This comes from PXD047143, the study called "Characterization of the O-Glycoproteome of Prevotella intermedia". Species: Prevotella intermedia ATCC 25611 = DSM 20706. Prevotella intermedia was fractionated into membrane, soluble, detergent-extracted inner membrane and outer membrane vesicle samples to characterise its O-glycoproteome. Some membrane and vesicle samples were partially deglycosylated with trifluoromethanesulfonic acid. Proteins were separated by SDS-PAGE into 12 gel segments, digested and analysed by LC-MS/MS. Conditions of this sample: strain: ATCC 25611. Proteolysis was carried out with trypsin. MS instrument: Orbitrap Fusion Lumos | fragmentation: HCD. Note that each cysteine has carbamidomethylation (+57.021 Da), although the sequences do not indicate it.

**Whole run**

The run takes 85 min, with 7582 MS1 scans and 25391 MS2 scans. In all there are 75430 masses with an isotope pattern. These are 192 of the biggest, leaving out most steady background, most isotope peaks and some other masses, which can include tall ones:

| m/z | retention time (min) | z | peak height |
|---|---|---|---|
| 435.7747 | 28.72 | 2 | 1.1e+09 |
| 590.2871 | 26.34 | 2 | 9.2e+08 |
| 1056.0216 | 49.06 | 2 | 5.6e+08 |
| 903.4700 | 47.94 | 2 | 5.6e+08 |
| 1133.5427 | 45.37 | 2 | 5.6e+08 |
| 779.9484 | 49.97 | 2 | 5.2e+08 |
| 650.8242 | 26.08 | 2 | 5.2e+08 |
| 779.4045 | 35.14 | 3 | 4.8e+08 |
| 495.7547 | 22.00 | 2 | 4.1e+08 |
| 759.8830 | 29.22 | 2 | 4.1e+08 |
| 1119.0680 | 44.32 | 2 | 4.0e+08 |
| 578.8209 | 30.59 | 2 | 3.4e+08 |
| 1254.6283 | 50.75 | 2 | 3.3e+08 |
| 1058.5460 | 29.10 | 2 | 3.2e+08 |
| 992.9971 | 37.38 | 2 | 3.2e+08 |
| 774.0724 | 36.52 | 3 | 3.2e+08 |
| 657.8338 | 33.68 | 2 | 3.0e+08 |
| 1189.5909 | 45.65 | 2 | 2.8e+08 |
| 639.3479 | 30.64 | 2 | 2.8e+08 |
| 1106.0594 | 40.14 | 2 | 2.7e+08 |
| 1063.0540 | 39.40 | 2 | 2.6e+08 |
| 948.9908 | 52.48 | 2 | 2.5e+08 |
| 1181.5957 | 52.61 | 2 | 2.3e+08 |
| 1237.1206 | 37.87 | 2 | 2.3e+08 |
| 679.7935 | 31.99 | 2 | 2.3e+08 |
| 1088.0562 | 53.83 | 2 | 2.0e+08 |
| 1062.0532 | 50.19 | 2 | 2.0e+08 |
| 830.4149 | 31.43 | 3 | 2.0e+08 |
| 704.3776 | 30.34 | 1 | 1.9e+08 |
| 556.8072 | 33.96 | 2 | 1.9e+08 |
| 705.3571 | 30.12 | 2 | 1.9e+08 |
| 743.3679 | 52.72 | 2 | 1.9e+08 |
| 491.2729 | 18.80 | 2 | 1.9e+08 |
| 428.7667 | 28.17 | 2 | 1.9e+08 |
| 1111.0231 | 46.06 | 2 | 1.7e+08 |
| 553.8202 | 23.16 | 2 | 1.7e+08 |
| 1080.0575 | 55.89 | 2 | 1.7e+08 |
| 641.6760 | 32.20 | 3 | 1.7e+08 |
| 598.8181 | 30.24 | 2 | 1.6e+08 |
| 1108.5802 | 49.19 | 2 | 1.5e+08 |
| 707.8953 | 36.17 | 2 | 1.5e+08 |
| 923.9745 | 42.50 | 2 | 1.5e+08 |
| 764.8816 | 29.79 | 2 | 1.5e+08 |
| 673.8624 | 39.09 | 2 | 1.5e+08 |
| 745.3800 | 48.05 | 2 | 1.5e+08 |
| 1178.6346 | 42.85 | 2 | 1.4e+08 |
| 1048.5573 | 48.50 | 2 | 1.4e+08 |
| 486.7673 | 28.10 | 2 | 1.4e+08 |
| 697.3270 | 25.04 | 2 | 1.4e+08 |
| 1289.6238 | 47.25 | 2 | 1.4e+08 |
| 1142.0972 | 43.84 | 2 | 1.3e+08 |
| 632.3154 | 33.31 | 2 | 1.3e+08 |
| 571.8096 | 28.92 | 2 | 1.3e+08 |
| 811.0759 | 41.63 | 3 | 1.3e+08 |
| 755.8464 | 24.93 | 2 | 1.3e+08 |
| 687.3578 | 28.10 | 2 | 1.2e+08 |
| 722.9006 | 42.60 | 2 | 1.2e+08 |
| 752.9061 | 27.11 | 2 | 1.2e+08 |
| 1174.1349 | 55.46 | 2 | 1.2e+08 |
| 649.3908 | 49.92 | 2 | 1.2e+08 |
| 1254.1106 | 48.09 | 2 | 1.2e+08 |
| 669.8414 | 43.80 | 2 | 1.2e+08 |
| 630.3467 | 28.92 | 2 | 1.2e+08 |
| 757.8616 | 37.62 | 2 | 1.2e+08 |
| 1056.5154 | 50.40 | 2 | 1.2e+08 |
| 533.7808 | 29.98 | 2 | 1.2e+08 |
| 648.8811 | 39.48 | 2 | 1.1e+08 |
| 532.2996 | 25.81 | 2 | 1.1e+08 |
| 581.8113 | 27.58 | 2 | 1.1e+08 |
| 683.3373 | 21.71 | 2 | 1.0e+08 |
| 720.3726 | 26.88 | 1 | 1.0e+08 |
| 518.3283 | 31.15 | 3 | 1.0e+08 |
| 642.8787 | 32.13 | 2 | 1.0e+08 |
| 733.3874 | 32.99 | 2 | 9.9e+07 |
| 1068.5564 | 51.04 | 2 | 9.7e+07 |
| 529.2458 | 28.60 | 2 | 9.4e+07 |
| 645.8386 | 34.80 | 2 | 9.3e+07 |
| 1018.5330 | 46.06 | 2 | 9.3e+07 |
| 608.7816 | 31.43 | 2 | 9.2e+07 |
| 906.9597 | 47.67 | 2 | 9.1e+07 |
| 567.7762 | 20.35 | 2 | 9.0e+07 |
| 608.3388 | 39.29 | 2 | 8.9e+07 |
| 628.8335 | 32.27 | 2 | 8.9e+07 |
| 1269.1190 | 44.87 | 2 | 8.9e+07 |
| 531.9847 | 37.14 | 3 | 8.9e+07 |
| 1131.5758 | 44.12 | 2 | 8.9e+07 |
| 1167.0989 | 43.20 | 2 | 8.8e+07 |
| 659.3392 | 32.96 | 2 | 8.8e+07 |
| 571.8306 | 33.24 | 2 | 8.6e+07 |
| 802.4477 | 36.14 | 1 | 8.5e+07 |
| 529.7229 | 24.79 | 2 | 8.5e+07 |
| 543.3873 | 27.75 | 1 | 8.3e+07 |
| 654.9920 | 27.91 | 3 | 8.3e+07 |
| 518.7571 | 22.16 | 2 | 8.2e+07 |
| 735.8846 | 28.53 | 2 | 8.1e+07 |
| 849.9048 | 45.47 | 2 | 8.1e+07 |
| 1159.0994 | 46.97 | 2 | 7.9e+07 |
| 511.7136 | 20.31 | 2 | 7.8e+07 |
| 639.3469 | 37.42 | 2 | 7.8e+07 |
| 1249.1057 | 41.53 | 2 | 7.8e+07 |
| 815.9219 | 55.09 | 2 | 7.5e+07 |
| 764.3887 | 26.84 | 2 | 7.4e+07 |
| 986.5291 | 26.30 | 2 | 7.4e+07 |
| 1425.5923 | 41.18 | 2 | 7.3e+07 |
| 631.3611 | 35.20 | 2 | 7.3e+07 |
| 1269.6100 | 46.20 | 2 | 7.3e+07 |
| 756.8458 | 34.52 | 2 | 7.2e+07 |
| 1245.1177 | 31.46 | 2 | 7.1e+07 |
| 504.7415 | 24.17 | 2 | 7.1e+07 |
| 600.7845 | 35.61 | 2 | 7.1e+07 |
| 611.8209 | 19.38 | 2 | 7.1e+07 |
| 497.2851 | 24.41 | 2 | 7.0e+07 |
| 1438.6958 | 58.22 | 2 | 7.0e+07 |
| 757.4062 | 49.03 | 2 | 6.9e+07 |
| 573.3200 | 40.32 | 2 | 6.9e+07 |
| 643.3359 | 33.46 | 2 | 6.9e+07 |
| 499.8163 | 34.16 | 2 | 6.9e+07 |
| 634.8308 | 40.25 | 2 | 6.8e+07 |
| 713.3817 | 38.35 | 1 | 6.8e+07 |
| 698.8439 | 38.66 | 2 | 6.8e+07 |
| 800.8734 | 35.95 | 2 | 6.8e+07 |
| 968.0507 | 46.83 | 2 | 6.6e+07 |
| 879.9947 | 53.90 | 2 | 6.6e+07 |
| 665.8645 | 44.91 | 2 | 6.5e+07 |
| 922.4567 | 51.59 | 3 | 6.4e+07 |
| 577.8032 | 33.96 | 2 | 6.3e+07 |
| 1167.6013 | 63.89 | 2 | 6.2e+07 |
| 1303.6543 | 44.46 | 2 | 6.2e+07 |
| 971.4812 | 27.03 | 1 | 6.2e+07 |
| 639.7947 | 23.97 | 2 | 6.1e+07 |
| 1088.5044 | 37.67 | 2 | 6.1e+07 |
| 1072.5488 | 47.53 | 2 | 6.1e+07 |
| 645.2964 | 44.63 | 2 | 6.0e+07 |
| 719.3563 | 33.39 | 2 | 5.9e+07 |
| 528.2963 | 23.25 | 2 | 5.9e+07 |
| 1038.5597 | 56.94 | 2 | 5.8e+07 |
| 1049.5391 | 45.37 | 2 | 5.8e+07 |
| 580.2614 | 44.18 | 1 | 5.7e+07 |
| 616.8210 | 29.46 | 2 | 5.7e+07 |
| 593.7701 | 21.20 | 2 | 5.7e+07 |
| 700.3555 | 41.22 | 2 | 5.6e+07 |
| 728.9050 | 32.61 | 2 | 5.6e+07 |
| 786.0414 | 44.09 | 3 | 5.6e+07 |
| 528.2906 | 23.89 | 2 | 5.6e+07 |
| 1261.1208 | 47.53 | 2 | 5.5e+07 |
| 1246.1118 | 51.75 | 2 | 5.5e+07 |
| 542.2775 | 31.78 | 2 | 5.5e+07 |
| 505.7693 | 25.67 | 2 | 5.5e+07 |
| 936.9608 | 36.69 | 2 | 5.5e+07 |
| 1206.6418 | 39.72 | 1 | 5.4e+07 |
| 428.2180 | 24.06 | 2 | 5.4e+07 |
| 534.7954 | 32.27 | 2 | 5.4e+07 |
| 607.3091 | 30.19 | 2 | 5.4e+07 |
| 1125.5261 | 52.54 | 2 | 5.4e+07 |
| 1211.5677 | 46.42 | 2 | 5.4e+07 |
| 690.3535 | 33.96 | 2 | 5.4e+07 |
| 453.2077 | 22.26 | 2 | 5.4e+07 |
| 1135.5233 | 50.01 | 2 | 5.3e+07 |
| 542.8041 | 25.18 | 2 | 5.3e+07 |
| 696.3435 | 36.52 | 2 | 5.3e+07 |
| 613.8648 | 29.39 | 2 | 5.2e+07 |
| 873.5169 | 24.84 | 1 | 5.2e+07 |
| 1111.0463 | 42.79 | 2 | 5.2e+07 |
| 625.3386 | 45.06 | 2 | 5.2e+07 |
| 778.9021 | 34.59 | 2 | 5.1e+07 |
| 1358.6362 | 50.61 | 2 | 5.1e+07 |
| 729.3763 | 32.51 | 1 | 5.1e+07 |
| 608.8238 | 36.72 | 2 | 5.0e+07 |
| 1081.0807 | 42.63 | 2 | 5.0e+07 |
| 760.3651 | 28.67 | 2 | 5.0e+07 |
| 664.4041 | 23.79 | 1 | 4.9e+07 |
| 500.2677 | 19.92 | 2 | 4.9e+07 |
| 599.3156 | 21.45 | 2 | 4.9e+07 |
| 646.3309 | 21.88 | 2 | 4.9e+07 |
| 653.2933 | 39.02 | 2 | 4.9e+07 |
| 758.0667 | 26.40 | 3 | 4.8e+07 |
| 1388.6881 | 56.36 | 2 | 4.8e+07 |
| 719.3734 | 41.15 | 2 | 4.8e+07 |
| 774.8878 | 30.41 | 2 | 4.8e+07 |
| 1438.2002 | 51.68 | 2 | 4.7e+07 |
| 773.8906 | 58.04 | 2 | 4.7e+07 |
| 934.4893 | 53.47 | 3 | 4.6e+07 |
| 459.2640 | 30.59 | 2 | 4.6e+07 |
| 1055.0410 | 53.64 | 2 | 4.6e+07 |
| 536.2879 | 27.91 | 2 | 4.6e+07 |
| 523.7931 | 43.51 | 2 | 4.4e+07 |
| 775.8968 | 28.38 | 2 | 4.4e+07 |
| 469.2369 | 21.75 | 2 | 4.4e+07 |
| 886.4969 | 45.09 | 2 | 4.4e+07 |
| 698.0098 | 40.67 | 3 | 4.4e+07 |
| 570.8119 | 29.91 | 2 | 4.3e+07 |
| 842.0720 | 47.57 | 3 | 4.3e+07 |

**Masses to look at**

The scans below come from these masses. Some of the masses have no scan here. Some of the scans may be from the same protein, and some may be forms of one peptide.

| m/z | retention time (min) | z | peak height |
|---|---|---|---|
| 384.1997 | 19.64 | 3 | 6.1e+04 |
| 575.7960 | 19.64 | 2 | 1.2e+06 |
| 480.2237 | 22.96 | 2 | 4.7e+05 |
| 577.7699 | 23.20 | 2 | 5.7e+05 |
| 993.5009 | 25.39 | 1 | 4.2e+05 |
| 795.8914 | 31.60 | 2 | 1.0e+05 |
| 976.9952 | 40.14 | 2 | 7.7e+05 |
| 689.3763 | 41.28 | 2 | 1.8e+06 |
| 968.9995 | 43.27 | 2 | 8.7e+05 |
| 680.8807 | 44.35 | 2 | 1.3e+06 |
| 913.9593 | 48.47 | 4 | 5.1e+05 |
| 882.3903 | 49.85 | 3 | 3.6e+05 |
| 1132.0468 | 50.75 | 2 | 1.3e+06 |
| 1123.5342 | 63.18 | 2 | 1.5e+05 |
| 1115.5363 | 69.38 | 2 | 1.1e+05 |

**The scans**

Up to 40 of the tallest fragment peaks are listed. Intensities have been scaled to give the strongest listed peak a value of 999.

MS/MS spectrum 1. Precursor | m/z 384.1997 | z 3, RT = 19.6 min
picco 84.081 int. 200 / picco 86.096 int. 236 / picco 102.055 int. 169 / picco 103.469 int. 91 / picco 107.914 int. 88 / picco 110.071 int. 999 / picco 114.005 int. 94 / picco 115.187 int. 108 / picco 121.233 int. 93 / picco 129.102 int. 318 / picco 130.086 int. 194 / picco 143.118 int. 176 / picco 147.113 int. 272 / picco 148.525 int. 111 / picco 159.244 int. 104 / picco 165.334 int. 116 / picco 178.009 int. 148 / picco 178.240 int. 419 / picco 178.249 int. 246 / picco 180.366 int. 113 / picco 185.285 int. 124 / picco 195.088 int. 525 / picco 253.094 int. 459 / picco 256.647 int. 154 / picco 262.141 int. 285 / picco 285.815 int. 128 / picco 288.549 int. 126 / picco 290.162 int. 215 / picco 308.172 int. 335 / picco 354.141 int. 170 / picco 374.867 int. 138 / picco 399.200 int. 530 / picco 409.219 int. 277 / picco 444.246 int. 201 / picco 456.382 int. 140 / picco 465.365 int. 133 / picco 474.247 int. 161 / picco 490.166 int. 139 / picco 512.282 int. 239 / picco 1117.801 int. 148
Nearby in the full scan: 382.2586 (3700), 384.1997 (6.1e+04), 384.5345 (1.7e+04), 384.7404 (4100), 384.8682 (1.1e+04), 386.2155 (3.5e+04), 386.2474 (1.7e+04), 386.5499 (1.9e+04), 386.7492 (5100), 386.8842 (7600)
Explained peaks: K-17 immonium at 84.081; L/I immonium at 86.096; E immonium at 102.055; H immonium at 110.071; y1-18 at 129.102; y1-17 at 130.086; y1 at 147.113; b2 at 195.088; int HD at 253.094; y4^2+ at 256.647; y2 at 262.141; b3-18 at 290.162; b3 at 308.172; y3 at 399.200; b4 at 409.219; y4 at 512.282
Match: HGITTEIHDK, probability 0.99
From: UDP-2,3-diacylglucosamine diphosphatase (CLI71_00140, A0A0S3UJP3)

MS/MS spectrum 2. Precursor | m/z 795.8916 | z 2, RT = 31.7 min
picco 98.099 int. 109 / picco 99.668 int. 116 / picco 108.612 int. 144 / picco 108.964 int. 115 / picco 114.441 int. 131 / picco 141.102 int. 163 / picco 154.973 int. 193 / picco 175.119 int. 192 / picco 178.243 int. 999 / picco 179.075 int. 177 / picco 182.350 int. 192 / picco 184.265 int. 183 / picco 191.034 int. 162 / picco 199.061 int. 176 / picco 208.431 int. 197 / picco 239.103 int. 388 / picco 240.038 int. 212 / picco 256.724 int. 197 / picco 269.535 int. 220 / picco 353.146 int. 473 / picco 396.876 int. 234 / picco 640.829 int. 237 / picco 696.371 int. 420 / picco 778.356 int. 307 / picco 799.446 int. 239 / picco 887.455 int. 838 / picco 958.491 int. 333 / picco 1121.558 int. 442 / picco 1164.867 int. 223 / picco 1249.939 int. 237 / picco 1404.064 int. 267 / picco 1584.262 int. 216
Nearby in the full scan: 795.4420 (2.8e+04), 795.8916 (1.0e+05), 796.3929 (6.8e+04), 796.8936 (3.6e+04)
Explained peaks: nothing assigned
Match: no reliable match

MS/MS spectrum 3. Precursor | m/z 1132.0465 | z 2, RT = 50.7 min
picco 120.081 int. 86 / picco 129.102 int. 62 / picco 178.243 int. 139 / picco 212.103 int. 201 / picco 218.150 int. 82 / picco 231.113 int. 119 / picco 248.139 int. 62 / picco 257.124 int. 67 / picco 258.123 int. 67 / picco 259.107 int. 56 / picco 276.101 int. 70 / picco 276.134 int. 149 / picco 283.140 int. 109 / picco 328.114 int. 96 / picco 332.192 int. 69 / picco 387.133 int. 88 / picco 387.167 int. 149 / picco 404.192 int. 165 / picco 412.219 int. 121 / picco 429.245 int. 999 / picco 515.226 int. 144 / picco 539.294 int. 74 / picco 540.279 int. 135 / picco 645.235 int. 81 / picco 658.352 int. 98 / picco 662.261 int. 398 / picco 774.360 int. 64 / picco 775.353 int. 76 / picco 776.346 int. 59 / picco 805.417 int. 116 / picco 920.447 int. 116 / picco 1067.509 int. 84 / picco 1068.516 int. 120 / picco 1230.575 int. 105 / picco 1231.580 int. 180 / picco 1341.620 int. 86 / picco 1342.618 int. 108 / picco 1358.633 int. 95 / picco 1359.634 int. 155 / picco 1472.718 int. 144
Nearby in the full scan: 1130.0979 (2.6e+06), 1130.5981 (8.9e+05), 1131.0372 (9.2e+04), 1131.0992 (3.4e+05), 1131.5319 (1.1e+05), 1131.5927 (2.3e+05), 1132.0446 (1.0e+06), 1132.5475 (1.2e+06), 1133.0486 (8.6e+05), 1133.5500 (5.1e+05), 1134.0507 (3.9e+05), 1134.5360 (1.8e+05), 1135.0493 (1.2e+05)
Explained peaks: F immonium at 120.081; y1-18 at 129.102; int PN at 212.103; y2 at 218.150; a2 at 248.139; int QQ at 257.124; b2-18 at 258.123; b2-17 at 259.107; int QM[Oxidation] at 276.101; b2 at 276.134; int PNA at 283.140; y3 at 332.192; b3-17 at 387.167; b3 at 404.192; y4-17 at 412.219; y4 at 429.245; b4-17 at 515.226; y5-17 at 540.279; y6 at 658.352; b5-17 at 662.261; b6-18 at 774.360; y7 at 805.417; y8 at 920.447; y9 at 1067.509; y10 at 1230.575; y11-17 at 1341.620; y11-17 M+1 at 1342.618; y11 at 1358.633; y11 M+1 at 1359.634
Match: QFQQM[Oxidation]LIQYFDFTQPNAK, probability 0.99
From: Probable initiator RepB protein (CTI16_10750, A0A0H5BA52)

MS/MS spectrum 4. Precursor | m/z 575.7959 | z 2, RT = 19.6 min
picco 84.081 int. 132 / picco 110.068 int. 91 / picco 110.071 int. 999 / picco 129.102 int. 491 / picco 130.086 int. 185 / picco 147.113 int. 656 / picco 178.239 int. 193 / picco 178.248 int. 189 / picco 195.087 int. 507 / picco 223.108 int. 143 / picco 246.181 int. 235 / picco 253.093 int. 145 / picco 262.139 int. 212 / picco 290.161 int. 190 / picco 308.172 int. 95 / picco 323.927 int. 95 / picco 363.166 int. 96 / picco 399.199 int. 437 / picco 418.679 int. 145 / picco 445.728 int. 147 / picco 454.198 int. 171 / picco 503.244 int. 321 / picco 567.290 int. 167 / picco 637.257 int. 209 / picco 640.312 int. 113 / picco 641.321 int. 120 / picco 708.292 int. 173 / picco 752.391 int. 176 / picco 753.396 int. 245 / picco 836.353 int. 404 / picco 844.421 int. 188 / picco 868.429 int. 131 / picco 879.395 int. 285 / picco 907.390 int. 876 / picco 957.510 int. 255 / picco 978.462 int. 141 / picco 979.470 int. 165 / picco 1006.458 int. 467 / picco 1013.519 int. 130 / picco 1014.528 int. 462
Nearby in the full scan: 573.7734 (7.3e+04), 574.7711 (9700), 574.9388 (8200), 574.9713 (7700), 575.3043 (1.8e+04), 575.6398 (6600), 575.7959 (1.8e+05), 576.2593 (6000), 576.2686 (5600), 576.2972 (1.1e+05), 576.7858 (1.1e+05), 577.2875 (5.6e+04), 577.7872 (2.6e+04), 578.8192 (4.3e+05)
The same neutral mass as scan 1, in a different charge state and at about the same time. Shared peaks include that scan's b2, b3, y1, y2 and y3.
Explained peaks: K-17 immonium at 84.081; H immonium at 110.071; y1-18 at 129.102; y1-17 at 130.086; y1 at 147.113; b2 at 195.087; y2 at 262.139; b3-18 at 290.161; b3 at 308.172; y3 at 399.199; y5 at 641.321; b7 at 752.391; y9 at 1013.519
Match: HGITTEIHDK, probability 0.99
From: UDP-2,3-diacylglucosamine diphosphatase (CLI71_00140, A0A0S3UJP3)
Likely also present: SYRDDAQAVK, charge 2, m/z 576.79; its peaks: y2 at 246.181; b5 at 637.257; b6 at 708.292; b7 at 836.353; b8 at 907.390; b9 at 1006.458

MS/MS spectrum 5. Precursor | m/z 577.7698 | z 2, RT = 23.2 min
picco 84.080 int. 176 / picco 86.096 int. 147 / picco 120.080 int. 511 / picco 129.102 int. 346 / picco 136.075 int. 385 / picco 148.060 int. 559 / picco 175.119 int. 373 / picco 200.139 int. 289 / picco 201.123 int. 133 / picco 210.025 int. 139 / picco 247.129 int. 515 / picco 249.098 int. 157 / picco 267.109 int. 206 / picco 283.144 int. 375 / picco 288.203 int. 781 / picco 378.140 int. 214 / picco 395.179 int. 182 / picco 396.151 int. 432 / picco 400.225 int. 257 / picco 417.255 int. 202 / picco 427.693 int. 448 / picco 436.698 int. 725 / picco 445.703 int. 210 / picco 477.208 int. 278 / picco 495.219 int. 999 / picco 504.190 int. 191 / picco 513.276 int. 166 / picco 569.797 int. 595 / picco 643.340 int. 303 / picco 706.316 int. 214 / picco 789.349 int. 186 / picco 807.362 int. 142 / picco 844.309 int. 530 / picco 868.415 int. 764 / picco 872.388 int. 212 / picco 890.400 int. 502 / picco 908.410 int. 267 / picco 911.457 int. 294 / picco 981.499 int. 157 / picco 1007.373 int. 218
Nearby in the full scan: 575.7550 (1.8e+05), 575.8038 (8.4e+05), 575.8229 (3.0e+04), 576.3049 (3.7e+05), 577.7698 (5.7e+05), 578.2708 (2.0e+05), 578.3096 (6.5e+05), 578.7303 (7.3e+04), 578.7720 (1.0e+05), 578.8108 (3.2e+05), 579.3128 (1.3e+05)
Explained peaks: y1 at 148.060; y2 at 247.129; b2-18 at 249.098; b2 at 267.109; b3-18 at 378.140; b7-18^2+ at 395.179; b3 at 396.151; b8-18^2+ at 445.703; b4-18 at 477.208; b4 at 495.219; b6 at 706.316; b7-18 at 789.349; b7 at 807.362; b8-18 at 890.400; b8 at 908.410
Match: EHEVPNTTVE, probability 0.99
From: Probable initiator RepB protein (CTI16_10750, A0A0H5BA52)

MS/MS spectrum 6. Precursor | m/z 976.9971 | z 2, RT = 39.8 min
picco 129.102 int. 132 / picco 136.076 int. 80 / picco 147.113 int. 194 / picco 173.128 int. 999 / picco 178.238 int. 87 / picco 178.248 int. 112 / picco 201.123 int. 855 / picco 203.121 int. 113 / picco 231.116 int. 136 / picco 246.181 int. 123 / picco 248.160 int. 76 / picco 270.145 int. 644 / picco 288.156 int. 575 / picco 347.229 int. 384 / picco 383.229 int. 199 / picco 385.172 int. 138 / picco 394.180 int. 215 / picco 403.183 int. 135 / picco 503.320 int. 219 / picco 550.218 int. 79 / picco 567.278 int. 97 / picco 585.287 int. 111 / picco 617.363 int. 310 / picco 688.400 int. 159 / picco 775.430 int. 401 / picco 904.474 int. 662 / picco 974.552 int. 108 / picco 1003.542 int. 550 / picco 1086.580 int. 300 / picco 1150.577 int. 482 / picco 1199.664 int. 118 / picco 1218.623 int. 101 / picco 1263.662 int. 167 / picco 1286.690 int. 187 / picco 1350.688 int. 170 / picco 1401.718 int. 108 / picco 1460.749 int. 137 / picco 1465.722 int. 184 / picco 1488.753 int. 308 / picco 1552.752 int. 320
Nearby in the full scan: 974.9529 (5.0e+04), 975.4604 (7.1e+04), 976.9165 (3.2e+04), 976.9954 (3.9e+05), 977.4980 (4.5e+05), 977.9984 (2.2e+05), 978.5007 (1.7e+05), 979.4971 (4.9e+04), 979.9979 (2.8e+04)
Explained peaks: y1-18 at 129.102; y1 at 147.113; a2 at 173.128; b2 at 201.123; y2 at 246.181; b3-18 at 270.145; b3 at 288.156; y3 at 347.229; b4-18 at 383.229; int SISD at 403.183; y5 at 503.320; y11-17^2+ at 567.278; b6-18 at 585.287; y6 at 617.363; y7 at 688.400; y8 at 775.430; y9 at 904.474; y10 at 1003.542; y11-64 at 1086.580; y11 at 1150.577; y12-64 at 1199.664; y12 at 1263.662; y13-64 at 1286.690; y13 at 1350.688; y14-64 at 1401.718; y14 at 1465.722; y15-64 at 1488.753; y15 at 1552.752
Match: TVSISDSLM[Oxidation]VESANGVTVK, probability 0.99
From: DJ-1 family protein (CTI16_01115, A0A2G8I2Q2)

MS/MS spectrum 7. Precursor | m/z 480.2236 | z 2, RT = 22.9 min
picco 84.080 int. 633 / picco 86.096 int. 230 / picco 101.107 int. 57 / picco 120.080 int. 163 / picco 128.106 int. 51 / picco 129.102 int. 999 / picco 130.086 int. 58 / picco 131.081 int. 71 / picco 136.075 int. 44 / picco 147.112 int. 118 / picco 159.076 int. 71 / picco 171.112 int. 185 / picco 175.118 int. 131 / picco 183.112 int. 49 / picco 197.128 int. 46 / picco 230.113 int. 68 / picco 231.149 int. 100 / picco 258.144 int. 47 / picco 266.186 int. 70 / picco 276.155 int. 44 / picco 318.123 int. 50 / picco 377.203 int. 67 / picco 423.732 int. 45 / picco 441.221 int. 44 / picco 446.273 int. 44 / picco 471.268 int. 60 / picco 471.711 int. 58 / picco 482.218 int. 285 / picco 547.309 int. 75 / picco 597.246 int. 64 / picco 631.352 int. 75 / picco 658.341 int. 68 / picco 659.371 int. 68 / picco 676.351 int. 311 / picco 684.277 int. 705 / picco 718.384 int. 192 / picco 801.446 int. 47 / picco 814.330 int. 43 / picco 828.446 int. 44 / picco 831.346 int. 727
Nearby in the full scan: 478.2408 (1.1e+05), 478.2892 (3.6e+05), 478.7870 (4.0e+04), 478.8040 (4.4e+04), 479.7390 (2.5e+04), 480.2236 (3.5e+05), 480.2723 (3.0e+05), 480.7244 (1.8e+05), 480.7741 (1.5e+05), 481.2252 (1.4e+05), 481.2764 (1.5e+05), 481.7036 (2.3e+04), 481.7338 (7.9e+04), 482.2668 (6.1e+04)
Explained peaks: K-17 immonium at 84.080; a1 at 101.107; F immonium at 120.080; y1 at 175.118; y2-17 at 318.123; precursor-17^2+ at 471.711; y3 at 482.218; y4 at 597.246; y5 at 684.277; y6 at 831.346
Match: KFSDFCR, probability 0.99
From: Probable initiator RepB protein (CTI16_10750, A0A0H5BA52)

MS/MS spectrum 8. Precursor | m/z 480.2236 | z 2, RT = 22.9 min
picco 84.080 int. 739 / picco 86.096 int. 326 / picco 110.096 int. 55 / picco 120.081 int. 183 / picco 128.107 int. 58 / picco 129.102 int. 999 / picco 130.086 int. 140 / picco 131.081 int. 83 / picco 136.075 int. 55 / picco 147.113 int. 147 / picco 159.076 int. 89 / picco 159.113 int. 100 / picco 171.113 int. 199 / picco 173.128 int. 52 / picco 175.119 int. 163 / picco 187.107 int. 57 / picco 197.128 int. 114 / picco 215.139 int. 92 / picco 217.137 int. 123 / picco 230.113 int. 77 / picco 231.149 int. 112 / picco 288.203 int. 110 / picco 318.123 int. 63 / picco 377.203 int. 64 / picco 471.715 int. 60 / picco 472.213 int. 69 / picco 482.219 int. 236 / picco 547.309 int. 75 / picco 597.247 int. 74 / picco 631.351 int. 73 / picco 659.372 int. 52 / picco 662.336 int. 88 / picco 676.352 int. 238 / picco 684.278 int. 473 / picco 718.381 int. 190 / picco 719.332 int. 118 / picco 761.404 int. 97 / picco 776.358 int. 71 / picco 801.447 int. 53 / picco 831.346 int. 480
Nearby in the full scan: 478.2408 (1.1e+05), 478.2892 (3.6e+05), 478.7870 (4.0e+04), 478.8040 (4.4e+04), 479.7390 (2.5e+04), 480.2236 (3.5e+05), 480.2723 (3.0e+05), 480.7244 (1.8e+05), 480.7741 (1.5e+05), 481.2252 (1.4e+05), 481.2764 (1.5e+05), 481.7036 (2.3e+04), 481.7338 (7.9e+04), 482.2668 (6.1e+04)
The same precursor as scan 7 and at about the same time. Recurring here: that scan's y1, y3, y4, y5 and y6.
Explained peaks: K-17 immonium at 84.080; F immonium at 120.081; y1 at 175.119; y2-17 at 318.123; precursor-17^2+ at 471.715; precursor-17^2+ M+1 at 472.213; y3 at 482.219; y4 at 597.247; y5 at 684.278; y6 at 831.346
Match: KFSDFCR, probability 0.99
From: Probable initiator RepB protein (CTI16_10750, A0A0H5BA52)

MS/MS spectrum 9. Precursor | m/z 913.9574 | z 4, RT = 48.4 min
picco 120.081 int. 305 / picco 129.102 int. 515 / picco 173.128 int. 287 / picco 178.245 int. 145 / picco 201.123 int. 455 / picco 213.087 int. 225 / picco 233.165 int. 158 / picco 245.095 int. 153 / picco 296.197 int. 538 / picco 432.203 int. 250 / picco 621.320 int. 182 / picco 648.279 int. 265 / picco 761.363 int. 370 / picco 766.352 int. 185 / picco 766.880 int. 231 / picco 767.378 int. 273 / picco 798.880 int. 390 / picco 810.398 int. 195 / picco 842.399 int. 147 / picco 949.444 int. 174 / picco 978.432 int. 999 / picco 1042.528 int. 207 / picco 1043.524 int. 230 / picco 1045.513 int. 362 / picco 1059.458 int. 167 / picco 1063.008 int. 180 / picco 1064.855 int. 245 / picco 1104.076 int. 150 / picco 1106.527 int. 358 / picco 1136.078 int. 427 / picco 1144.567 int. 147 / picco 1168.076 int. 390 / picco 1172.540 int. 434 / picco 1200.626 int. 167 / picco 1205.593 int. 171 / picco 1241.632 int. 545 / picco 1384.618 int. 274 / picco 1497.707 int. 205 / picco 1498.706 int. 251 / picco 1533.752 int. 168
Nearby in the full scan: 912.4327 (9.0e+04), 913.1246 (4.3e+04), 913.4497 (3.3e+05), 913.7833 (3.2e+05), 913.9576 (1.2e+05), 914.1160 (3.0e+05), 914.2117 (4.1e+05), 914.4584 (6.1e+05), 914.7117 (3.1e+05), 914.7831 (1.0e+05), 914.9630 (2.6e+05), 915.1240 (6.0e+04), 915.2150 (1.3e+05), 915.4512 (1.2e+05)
Explained peaks: F immonium at 120.081; a2 at 173.128; b2 at 201.123; int PD at 213.087; int PM[Oxidation] at 245.095; b3-18 at 296.197; y5-17 at 648.279; y6 at 766.352; y13-64^2+ at 766.880; y13-64^2+ M+1 at 767.378; y13^2+ at 798.880; y14-64^2+ at 810.398; y14^2+ at 842.399; y16^2+ at 949.444; y8 at 978.432; y9-64 at 1042.528; y9-64 M+1 at 1043.524; y18^2+ at 1063.008; y27^3+ at 1064.855; y9 at 1106.527; y20-64^2+ at 1136.078; y20^2+ at 1168.076; y10 at 1205.593
Match: LSLFSNNWEVKPLNIDVSPM[Oxidation]FVKPDTM[Oxidation]SQQR, probability 0.90
From: DUF3256 domain-containing protein (PI172_0941, A0AAD1BHB3)
Likely also present: YCELVHEQLPDIPVGNILSEPCR, charge 3, m/z 913.45; its peaks: y3 at 432.203; y6 at 761.363; y9 at 1045.513; b8 at 1059.458; b9 at 1172.540; y11 at 1241.632; b11 at 1384.618; b12 at 1497.707

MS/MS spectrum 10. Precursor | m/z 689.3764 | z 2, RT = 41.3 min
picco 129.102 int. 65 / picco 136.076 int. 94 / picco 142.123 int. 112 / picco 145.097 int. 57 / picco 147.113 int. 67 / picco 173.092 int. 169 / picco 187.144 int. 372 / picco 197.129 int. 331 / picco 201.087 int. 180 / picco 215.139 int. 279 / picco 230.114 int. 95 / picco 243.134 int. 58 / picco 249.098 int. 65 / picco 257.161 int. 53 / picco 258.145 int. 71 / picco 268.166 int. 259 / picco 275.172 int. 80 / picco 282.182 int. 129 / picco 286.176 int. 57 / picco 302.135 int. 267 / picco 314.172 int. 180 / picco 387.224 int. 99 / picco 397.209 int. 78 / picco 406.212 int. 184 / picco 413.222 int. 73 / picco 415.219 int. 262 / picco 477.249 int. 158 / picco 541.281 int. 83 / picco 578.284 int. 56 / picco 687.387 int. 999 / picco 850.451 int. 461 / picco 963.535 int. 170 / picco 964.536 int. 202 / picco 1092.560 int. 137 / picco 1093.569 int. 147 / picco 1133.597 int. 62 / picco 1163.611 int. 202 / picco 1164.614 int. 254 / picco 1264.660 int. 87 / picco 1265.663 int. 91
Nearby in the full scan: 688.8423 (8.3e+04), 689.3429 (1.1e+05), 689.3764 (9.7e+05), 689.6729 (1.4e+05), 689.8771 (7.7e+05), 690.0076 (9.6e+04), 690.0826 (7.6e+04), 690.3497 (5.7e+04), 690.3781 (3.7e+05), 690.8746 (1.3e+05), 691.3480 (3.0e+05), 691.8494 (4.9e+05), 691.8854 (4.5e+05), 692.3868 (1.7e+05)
Explained peaks: y1-18 at 129.102; Y immonium at 136.076; int TA-28 at 145.097; y1 at 147.113; int TA at 173.092; a2 at 187.144; b2-18 at 197.129; int AE at 201.087; b2 at 215.139; int EL at 243.134; y2-18 at 257.161; y2-17 at 258.145; b3-18 at 268.166; y2 at 275.172; int PLA at 282.182; b3 at 286.176; int TAE at 302.135; int AEL at 314.172; a4 at 387.224; b4-18 at 397.209; y3 at 406.212; int PLAM at 413.222; b4 at 415.219; y4 at 477.249; int PLAMQ at 541.281; y6 at 687.387; y7 at 850.451; y8 at 963.535; y8 M+1 at 964.536; y10 at 1163.611; y10 M+1 at 1164.614; y11 at 1264.660; y11 M+1 at 1265.663
Match: ITAELYPLAMQK, probability 0.99
From: Probable initiator RepB protein (CTI16_10750, A0A0H5BA52)

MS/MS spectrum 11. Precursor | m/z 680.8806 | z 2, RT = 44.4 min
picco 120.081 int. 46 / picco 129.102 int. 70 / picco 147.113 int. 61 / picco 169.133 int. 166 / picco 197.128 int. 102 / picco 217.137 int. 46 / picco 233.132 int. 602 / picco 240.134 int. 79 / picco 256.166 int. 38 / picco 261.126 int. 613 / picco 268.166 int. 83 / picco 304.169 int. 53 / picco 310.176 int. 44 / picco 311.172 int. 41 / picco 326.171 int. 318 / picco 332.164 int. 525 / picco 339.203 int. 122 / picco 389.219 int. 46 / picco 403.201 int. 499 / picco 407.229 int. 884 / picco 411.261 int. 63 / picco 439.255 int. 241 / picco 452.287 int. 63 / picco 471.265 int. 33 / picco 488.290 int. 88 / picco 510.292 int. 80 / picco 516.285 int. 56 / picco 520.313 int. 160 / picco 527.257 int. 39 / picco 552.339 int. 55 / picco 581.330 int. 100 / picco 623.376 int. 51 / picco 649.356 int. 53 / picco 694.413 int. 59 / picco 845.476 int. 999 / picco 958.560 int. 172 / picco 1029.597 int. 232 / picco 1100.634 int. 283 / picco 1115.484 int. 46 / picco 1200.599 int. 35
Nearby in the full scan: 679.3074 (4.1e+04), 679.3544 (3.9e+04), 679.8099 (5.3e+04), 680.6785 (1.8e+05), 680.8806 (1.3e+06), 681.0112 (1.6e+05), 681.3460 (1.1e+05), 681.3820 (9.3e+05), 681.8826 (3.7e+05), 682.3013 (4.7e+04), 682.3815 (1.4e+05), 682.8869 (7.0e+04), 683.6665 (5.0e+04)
Explained peaks: y1-18 at 129.102; y1 at 147.113; b2-64 at 197.128; a2 at 233.132; int LAA at 256.166; b2 at 261.126; b3-64 at 268.166; a3 at 304.169; y2 at 310.176; int PVE at 326.171; b3 at 332.164; b4-64 at 339.203; y3-18 at 389.219; b4 at 403.201; y3 at 407.229; int IPVE at 439.255; b5-64 at 452.287; a5 at 488.290; b5 at 516.285; y4 at 520.313; y5 at 649.356; y7 at 845.476; y8 at 958.560; y9 at 1029.597; y10 at 1100.634
Match: M[Oxidation]LAAIPVEIPYK, probability 0.99
From: Probable initiator RepB protein (CTI16_10750, A0A0H5BA52)

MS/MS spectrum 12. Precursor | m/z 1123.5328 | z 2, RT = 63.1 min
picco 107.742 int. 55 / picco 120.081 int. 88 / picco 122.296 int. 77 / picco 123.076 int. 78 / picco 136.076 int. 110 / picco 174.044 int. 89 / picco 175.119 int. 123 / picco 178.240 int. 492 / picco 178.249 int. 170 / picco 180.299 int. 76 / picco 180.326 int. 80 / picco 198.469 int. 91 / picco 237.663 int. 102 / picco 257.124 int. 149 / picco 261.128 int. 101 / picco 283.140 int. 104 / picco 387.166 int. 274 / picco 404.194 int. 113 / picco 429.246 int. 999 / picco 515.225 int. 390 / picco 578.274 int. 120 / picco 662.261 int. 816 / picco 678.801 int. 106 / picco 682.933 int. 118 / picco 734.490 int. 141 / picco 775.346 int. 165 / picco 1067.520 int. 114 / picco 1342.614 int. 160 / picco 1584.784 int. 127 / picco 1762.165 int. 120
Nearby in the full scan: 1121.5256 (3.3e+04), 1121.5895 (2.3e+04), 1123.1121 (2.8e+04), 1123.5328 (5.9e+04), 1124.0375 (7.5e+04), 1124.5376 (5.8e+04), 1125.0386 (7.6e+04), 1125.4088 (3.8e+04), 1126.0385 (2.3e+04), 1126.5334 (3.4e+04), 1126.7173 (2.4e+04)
Relative to scan 3, the neutral mass is about 17.03 Da lighter. Recurring here: that scan's y4 and y9. Moved by the same mass: scan 3's b3 to 387.166.
Explained peaks: F immonium at 120.081; Y immonium at 136.076; int QQ at 257.124; int M[Oxidation]L at 261.128; int PNA at 283.140; b3 at 387.166; int FQQ at 404.194; y4 at 429.246; b4 at 515.225; b5 at 662.261; b6 at 775.346; y9 at 1067.520
Match: [Gln->pyro-Glu]-QFQQM[Oxidation]LIQYFDFTQPNAK, probability 0.90
From: Probable initiator RepB protein (CTI16_10750, A0A0H5BA52)

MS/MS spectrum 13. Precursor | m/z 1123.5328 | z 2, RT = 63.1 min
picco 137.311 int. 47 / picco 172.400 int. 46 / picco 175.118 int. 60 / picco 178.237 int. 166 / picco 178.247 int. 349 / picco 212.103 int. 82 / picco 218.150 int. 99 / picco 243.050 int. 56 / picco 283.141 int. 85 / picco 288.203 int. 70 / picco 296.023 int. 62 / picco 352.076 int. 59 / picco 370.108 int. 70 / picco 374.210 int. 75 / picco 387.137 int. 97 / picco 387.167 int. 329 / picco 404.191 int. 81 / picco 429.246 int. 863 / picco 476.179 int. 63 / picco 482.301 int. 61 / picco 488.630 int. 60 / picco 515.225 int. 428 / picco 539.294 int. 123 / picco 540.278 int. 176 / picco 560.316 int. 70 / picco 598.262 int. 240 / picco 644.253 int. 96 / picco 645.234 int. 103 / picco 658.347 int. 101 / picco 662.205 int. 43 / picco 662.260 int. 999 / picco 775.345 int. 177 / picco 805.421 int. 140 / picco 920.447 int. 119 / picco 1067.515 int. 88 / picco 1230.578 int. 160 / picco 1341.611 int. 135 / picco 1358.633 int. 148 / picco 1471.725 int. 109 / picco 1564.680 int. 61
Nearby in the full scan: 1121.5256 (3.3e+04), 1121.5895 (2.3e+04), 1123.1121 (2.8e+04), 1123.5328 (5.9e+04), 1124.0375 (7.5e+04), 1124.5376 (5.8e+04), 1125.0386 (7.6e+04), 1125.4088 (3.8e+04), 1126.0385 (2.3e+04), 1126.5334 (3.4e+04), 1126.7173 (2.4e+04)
The same precursor as scan 12 and at about the same time. Recurring here: that scan's b3, b4, b5, b6, y4 and y9.
Explained peaks: int PN at 212.103; y2 at 218.150; int PNA at 283.141; int M[Oxidation]LI at 374.210; b3 at 387.167; int FQQ at 404.191; y4 at 429.246; b4 at 515.225; y5-17 at 540.278; b5-64 at 598.262; b5-18 at 644.253; b5-17 at 645.234; y6 at 658.347; b5 at 662.260; b6 at 775.345; y7 at 805.421; y8 at 920.447; y9 at 1067.515; y10 at 1230.578; y11-17 at 1341.611; y11 at 1358.633; y12 at 1471.725
Match: [Gln->pyro-Glu]-QFQQM[Oxidation]LIQYFDFTQPNAK, probability 0.99
From: Probable initiator RepB protein (CTI16_10750, A0A0H5BA52)

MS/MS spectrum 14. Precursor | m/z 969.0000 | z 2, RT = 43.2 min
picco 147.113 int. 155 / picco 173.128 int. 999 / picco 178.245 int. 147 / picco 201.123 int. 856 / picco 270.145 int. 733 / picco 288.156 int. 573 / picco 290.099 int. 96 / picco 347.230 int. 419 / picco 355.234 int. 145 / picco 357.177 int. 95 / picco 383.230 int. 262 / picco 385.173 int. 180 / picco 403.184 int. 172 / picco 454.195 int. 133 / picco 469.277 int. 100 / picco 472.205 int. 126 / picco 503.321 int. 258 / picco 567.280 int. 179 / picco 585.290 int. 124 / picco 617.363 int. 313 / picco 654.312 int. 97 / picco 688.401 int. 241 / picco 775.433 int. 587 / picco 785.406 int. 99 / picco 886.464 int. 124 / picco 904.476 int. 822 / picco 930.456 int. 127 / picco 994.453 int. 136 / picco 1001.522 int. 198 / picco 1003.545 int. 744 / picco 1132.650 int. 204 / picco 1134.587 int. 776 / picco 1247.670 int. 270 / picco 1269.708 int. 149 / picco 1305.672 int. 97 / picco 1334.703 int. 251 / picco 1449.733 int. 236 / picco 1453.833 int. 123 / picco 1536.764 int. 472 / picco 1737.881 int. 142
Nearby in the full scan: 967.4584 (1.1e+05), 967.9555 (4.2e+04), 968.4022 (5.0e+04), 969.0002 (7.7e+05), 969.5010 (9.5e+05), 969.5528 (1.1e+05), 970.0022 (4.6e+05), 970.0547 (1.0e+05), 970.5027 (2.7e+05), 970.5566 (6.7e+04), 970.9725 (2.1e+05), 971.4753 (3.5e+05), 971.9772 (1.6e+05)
Against scan 6, the neutral mass is about 15.99 Da lighter. The peaks in common include that scan's y1, y3, y5, y6, y7, y8, y9 and y10. Moved by the same mass: that scan's y11 to 1134.587, y12 to 1247.670, y13 to 1334.703, y14 to 1449.733, y15 to 1536.764.
Explained peaks: y1 at 147.113; a2 at 173.128; b2 at 201.123; b3-18 at 270.145; b3 at 288.156; int SDS at 290.099; y3 at 347.230; b4-18 at 383.230; int SISD at 403.184; y5 at 503.321; b6-18 at 585.290; y6 at 617.363; y7 at 688.401; y8 at 775.433; b8-18 at 785.406; y9-18 at 886.464; y9 at 904.476; y10 at 1003.545; y11 at 1134.587; y12 at 1247.670; y13 at 1334.703; y14 at 1449.733; y15 at 1536.764
Match: TVSISDSLMVESANGVTVK, probability 0.99
From: DJ-1 family protein (CTI16_01115, A0A2G8I2Q2)

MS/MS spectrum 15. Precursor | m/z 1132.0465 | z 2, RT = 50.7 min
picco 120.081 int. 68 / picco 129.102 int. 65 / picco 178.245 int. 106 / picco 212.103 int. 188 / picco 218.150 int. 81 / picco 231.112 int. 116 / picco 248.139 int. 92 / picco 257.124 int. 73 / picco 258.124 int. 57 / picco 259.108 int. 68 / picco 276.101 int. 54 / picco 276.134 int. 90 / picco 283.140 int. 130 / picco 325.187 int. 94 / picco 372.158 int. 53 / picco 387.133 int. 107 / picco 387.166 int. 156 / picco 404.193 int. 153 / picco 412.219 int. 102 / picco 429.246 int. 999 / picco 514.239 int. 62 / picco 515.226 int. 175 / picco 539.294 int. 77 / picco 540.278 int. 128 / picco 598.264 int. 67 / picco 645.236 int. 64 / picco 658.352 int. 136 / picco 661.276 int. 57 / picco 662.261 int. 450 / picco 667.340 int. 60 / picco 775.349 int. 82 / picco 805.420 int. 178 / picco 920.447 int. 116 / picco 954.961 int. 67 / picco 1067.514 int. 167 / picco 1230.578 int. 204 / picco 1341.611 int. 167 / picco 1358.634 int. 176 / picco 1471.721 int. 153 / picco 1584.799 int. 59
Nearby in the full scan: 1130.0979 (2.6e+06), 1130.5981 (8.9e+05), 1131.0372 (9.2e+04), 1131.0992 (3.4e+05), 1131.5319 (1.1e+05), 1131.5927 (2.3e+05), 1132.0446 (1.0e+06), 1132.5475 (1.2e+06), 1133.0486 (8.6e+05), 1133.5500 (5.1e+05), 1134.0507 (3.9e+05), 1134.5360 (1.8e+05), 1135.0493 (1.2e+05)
The same precursor as scan 3 and at about the same time. Shared peaks include that scan's y2, y4, y6, y7, y8, y9, y10 and y11.
Explained peaks: F immonium at 120.081; y1-18 at 129.102; int PN at 212.103; y2 at 218.150; a2 at 248.139; int QQ at 257.124; b2-18 at 258.124; b2-17 at 259.108; int QM[Oxidation] at 276.101; b2 at 276.134; int PNA at 283.140; b3-17 at 387.166; b3 at 404.193; y4-17 at 412.219; y4 at 429.246; b4-18 at 514.239; b4-17 at 515.226; y5-17 at 540.278; y6 at 658.352; b5-18 at 661.276; b5-17 at 662.261; b6-17 at 775.349; y7 at 805.420; y8 at 920.447; y9 at 1067.514; y10 at 1230.578; y11-17 at 1341.611; y11 at 1358.634; y12 at 1471.721; y13 at 1584.799
Match: QFQQM[Oxidation]LIQYFDFTQPNAK, probability 0.99
From: Probable initiator RepB protein (CTI16_10750, A0A0H5BA52)

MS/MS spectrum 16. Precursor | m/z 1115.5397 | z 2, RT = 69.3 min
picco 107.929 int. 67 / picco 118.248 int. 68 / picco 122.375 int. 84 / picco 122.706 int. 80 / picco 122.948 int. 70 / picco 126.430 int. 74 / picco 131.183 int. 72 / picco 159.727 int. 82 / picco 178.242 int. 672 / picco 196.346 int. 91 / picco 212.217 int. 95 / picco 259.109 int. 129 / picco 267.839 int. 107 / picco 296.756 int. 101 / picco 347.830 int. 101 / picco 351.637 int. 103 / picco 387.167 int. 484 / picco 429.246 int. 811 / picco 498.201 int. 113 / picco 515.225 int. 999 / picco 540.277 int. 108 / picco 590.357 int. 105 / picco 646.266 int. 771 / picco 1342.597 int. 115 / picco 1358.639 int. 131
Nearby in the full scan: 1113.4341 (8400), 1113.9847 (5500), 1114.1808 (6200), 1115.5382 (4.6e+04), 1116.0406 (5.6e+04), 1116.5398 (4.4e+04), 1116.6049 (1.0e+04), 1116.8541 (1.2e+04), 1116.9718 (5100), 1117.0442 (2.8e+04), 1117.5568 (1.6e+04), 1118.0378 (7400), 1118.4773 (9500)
Compared with scan 12, this peptide measures about 15.99 Da lighter. The peaks in common include that scan's b3, b4 and y4. Moved by the same mass: scan 12's b5 to 646.266.
Explained peaks: b2 at 259.109; b3 at 387.167; y4 at 429.246; b4-17 at 498.201; b4 at 515.225; y5-17 at 540.277; b5 at 646.266; y11 at 1358.639
Match: [Gln->pyro-Glu]-QFQQMLIQYFDFTQPNAK, probability 0.90
From: Probable initiator RepB protein (CTI16_10750, A0A0H5BA52)

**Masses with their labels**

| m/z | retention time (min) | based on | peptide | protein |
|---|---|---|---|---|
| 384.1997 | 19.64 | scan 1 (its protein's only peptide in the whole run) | HGITTEIHDK | UDP-2,3-diacylglucosamine diphosphatase (A0A0S3UJP3) (rests on one peptide) |
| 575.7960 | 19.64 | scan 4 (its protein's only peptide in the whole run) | HGITTEIHDK | UDP-2,3-diacylglucosamine diphosphatase (A0A0S3UJP3) (rests on one peptide) |
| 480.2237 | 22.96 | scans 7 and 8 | KFSDFCR | Probable initiator RepB protein (A0A0H5BA52) |
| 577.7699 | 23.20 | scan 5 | EHEVPNTTVE | Probable initiator RepB protein (A0A0H5BA52) |
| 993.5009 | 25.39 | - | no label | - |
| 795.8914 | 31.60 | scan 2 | no label | - |
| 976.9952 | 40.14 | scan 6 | TVSISDSLM[Oxidation]VESANGVTVK | DJ-1 family protein (A0A2G8I2Q2) |
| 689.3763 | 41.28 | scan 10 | ITAELYPLAMQK | Probable initiator RepB protein (A0A0H5BA52) |
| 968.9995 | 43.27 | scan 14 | TVSISDSLMVESANGVTVK | DJ-1 family protein (A0A2G8I2Q2) |
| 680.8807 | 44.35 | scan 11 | M[Oxidation]LAAIPVEIPYK | Probable initiator RepB protein (A0A0H5BA52) |
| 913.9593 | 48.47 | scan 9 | LSLFSNNWEVKPLNIDVSPM[Oxidation]FVKPDTM[Oxidation]SQQR | DUF3256 domain-containing protein (A0AAD1BHB3) |
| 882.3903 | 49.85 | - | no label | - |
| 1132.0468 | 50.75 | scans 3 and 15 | QFQQM[Oxidation]LIQYFDFTQPNAK | Probable initiator RepB protein (A0A0H5BA52) |
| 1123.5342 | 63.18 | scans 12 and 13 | [Gln->pyro-Glu]-QFQQM[Oxidation]LIQYFDFTQPNAK | Probable initiator RepB protein (A0A0H5BA52) |
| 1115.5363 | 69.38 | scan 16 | [Gln->pyro-Glu]-QFQQMLIQYFDFTQPNAK | Probable initiator RepB protein (A0A0H5BA52) |

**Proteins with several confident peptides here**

- Scans 3, 5, 7, 8, 10, 11, 12, 13, 15 and 16: 5 peptides of Probable initiator RepB protein (CTI16_10750, A0A0H5BA52). These scans cover residues 130-141, 239-245, 311-328, 334-345 and 375-384 of its 386 residues.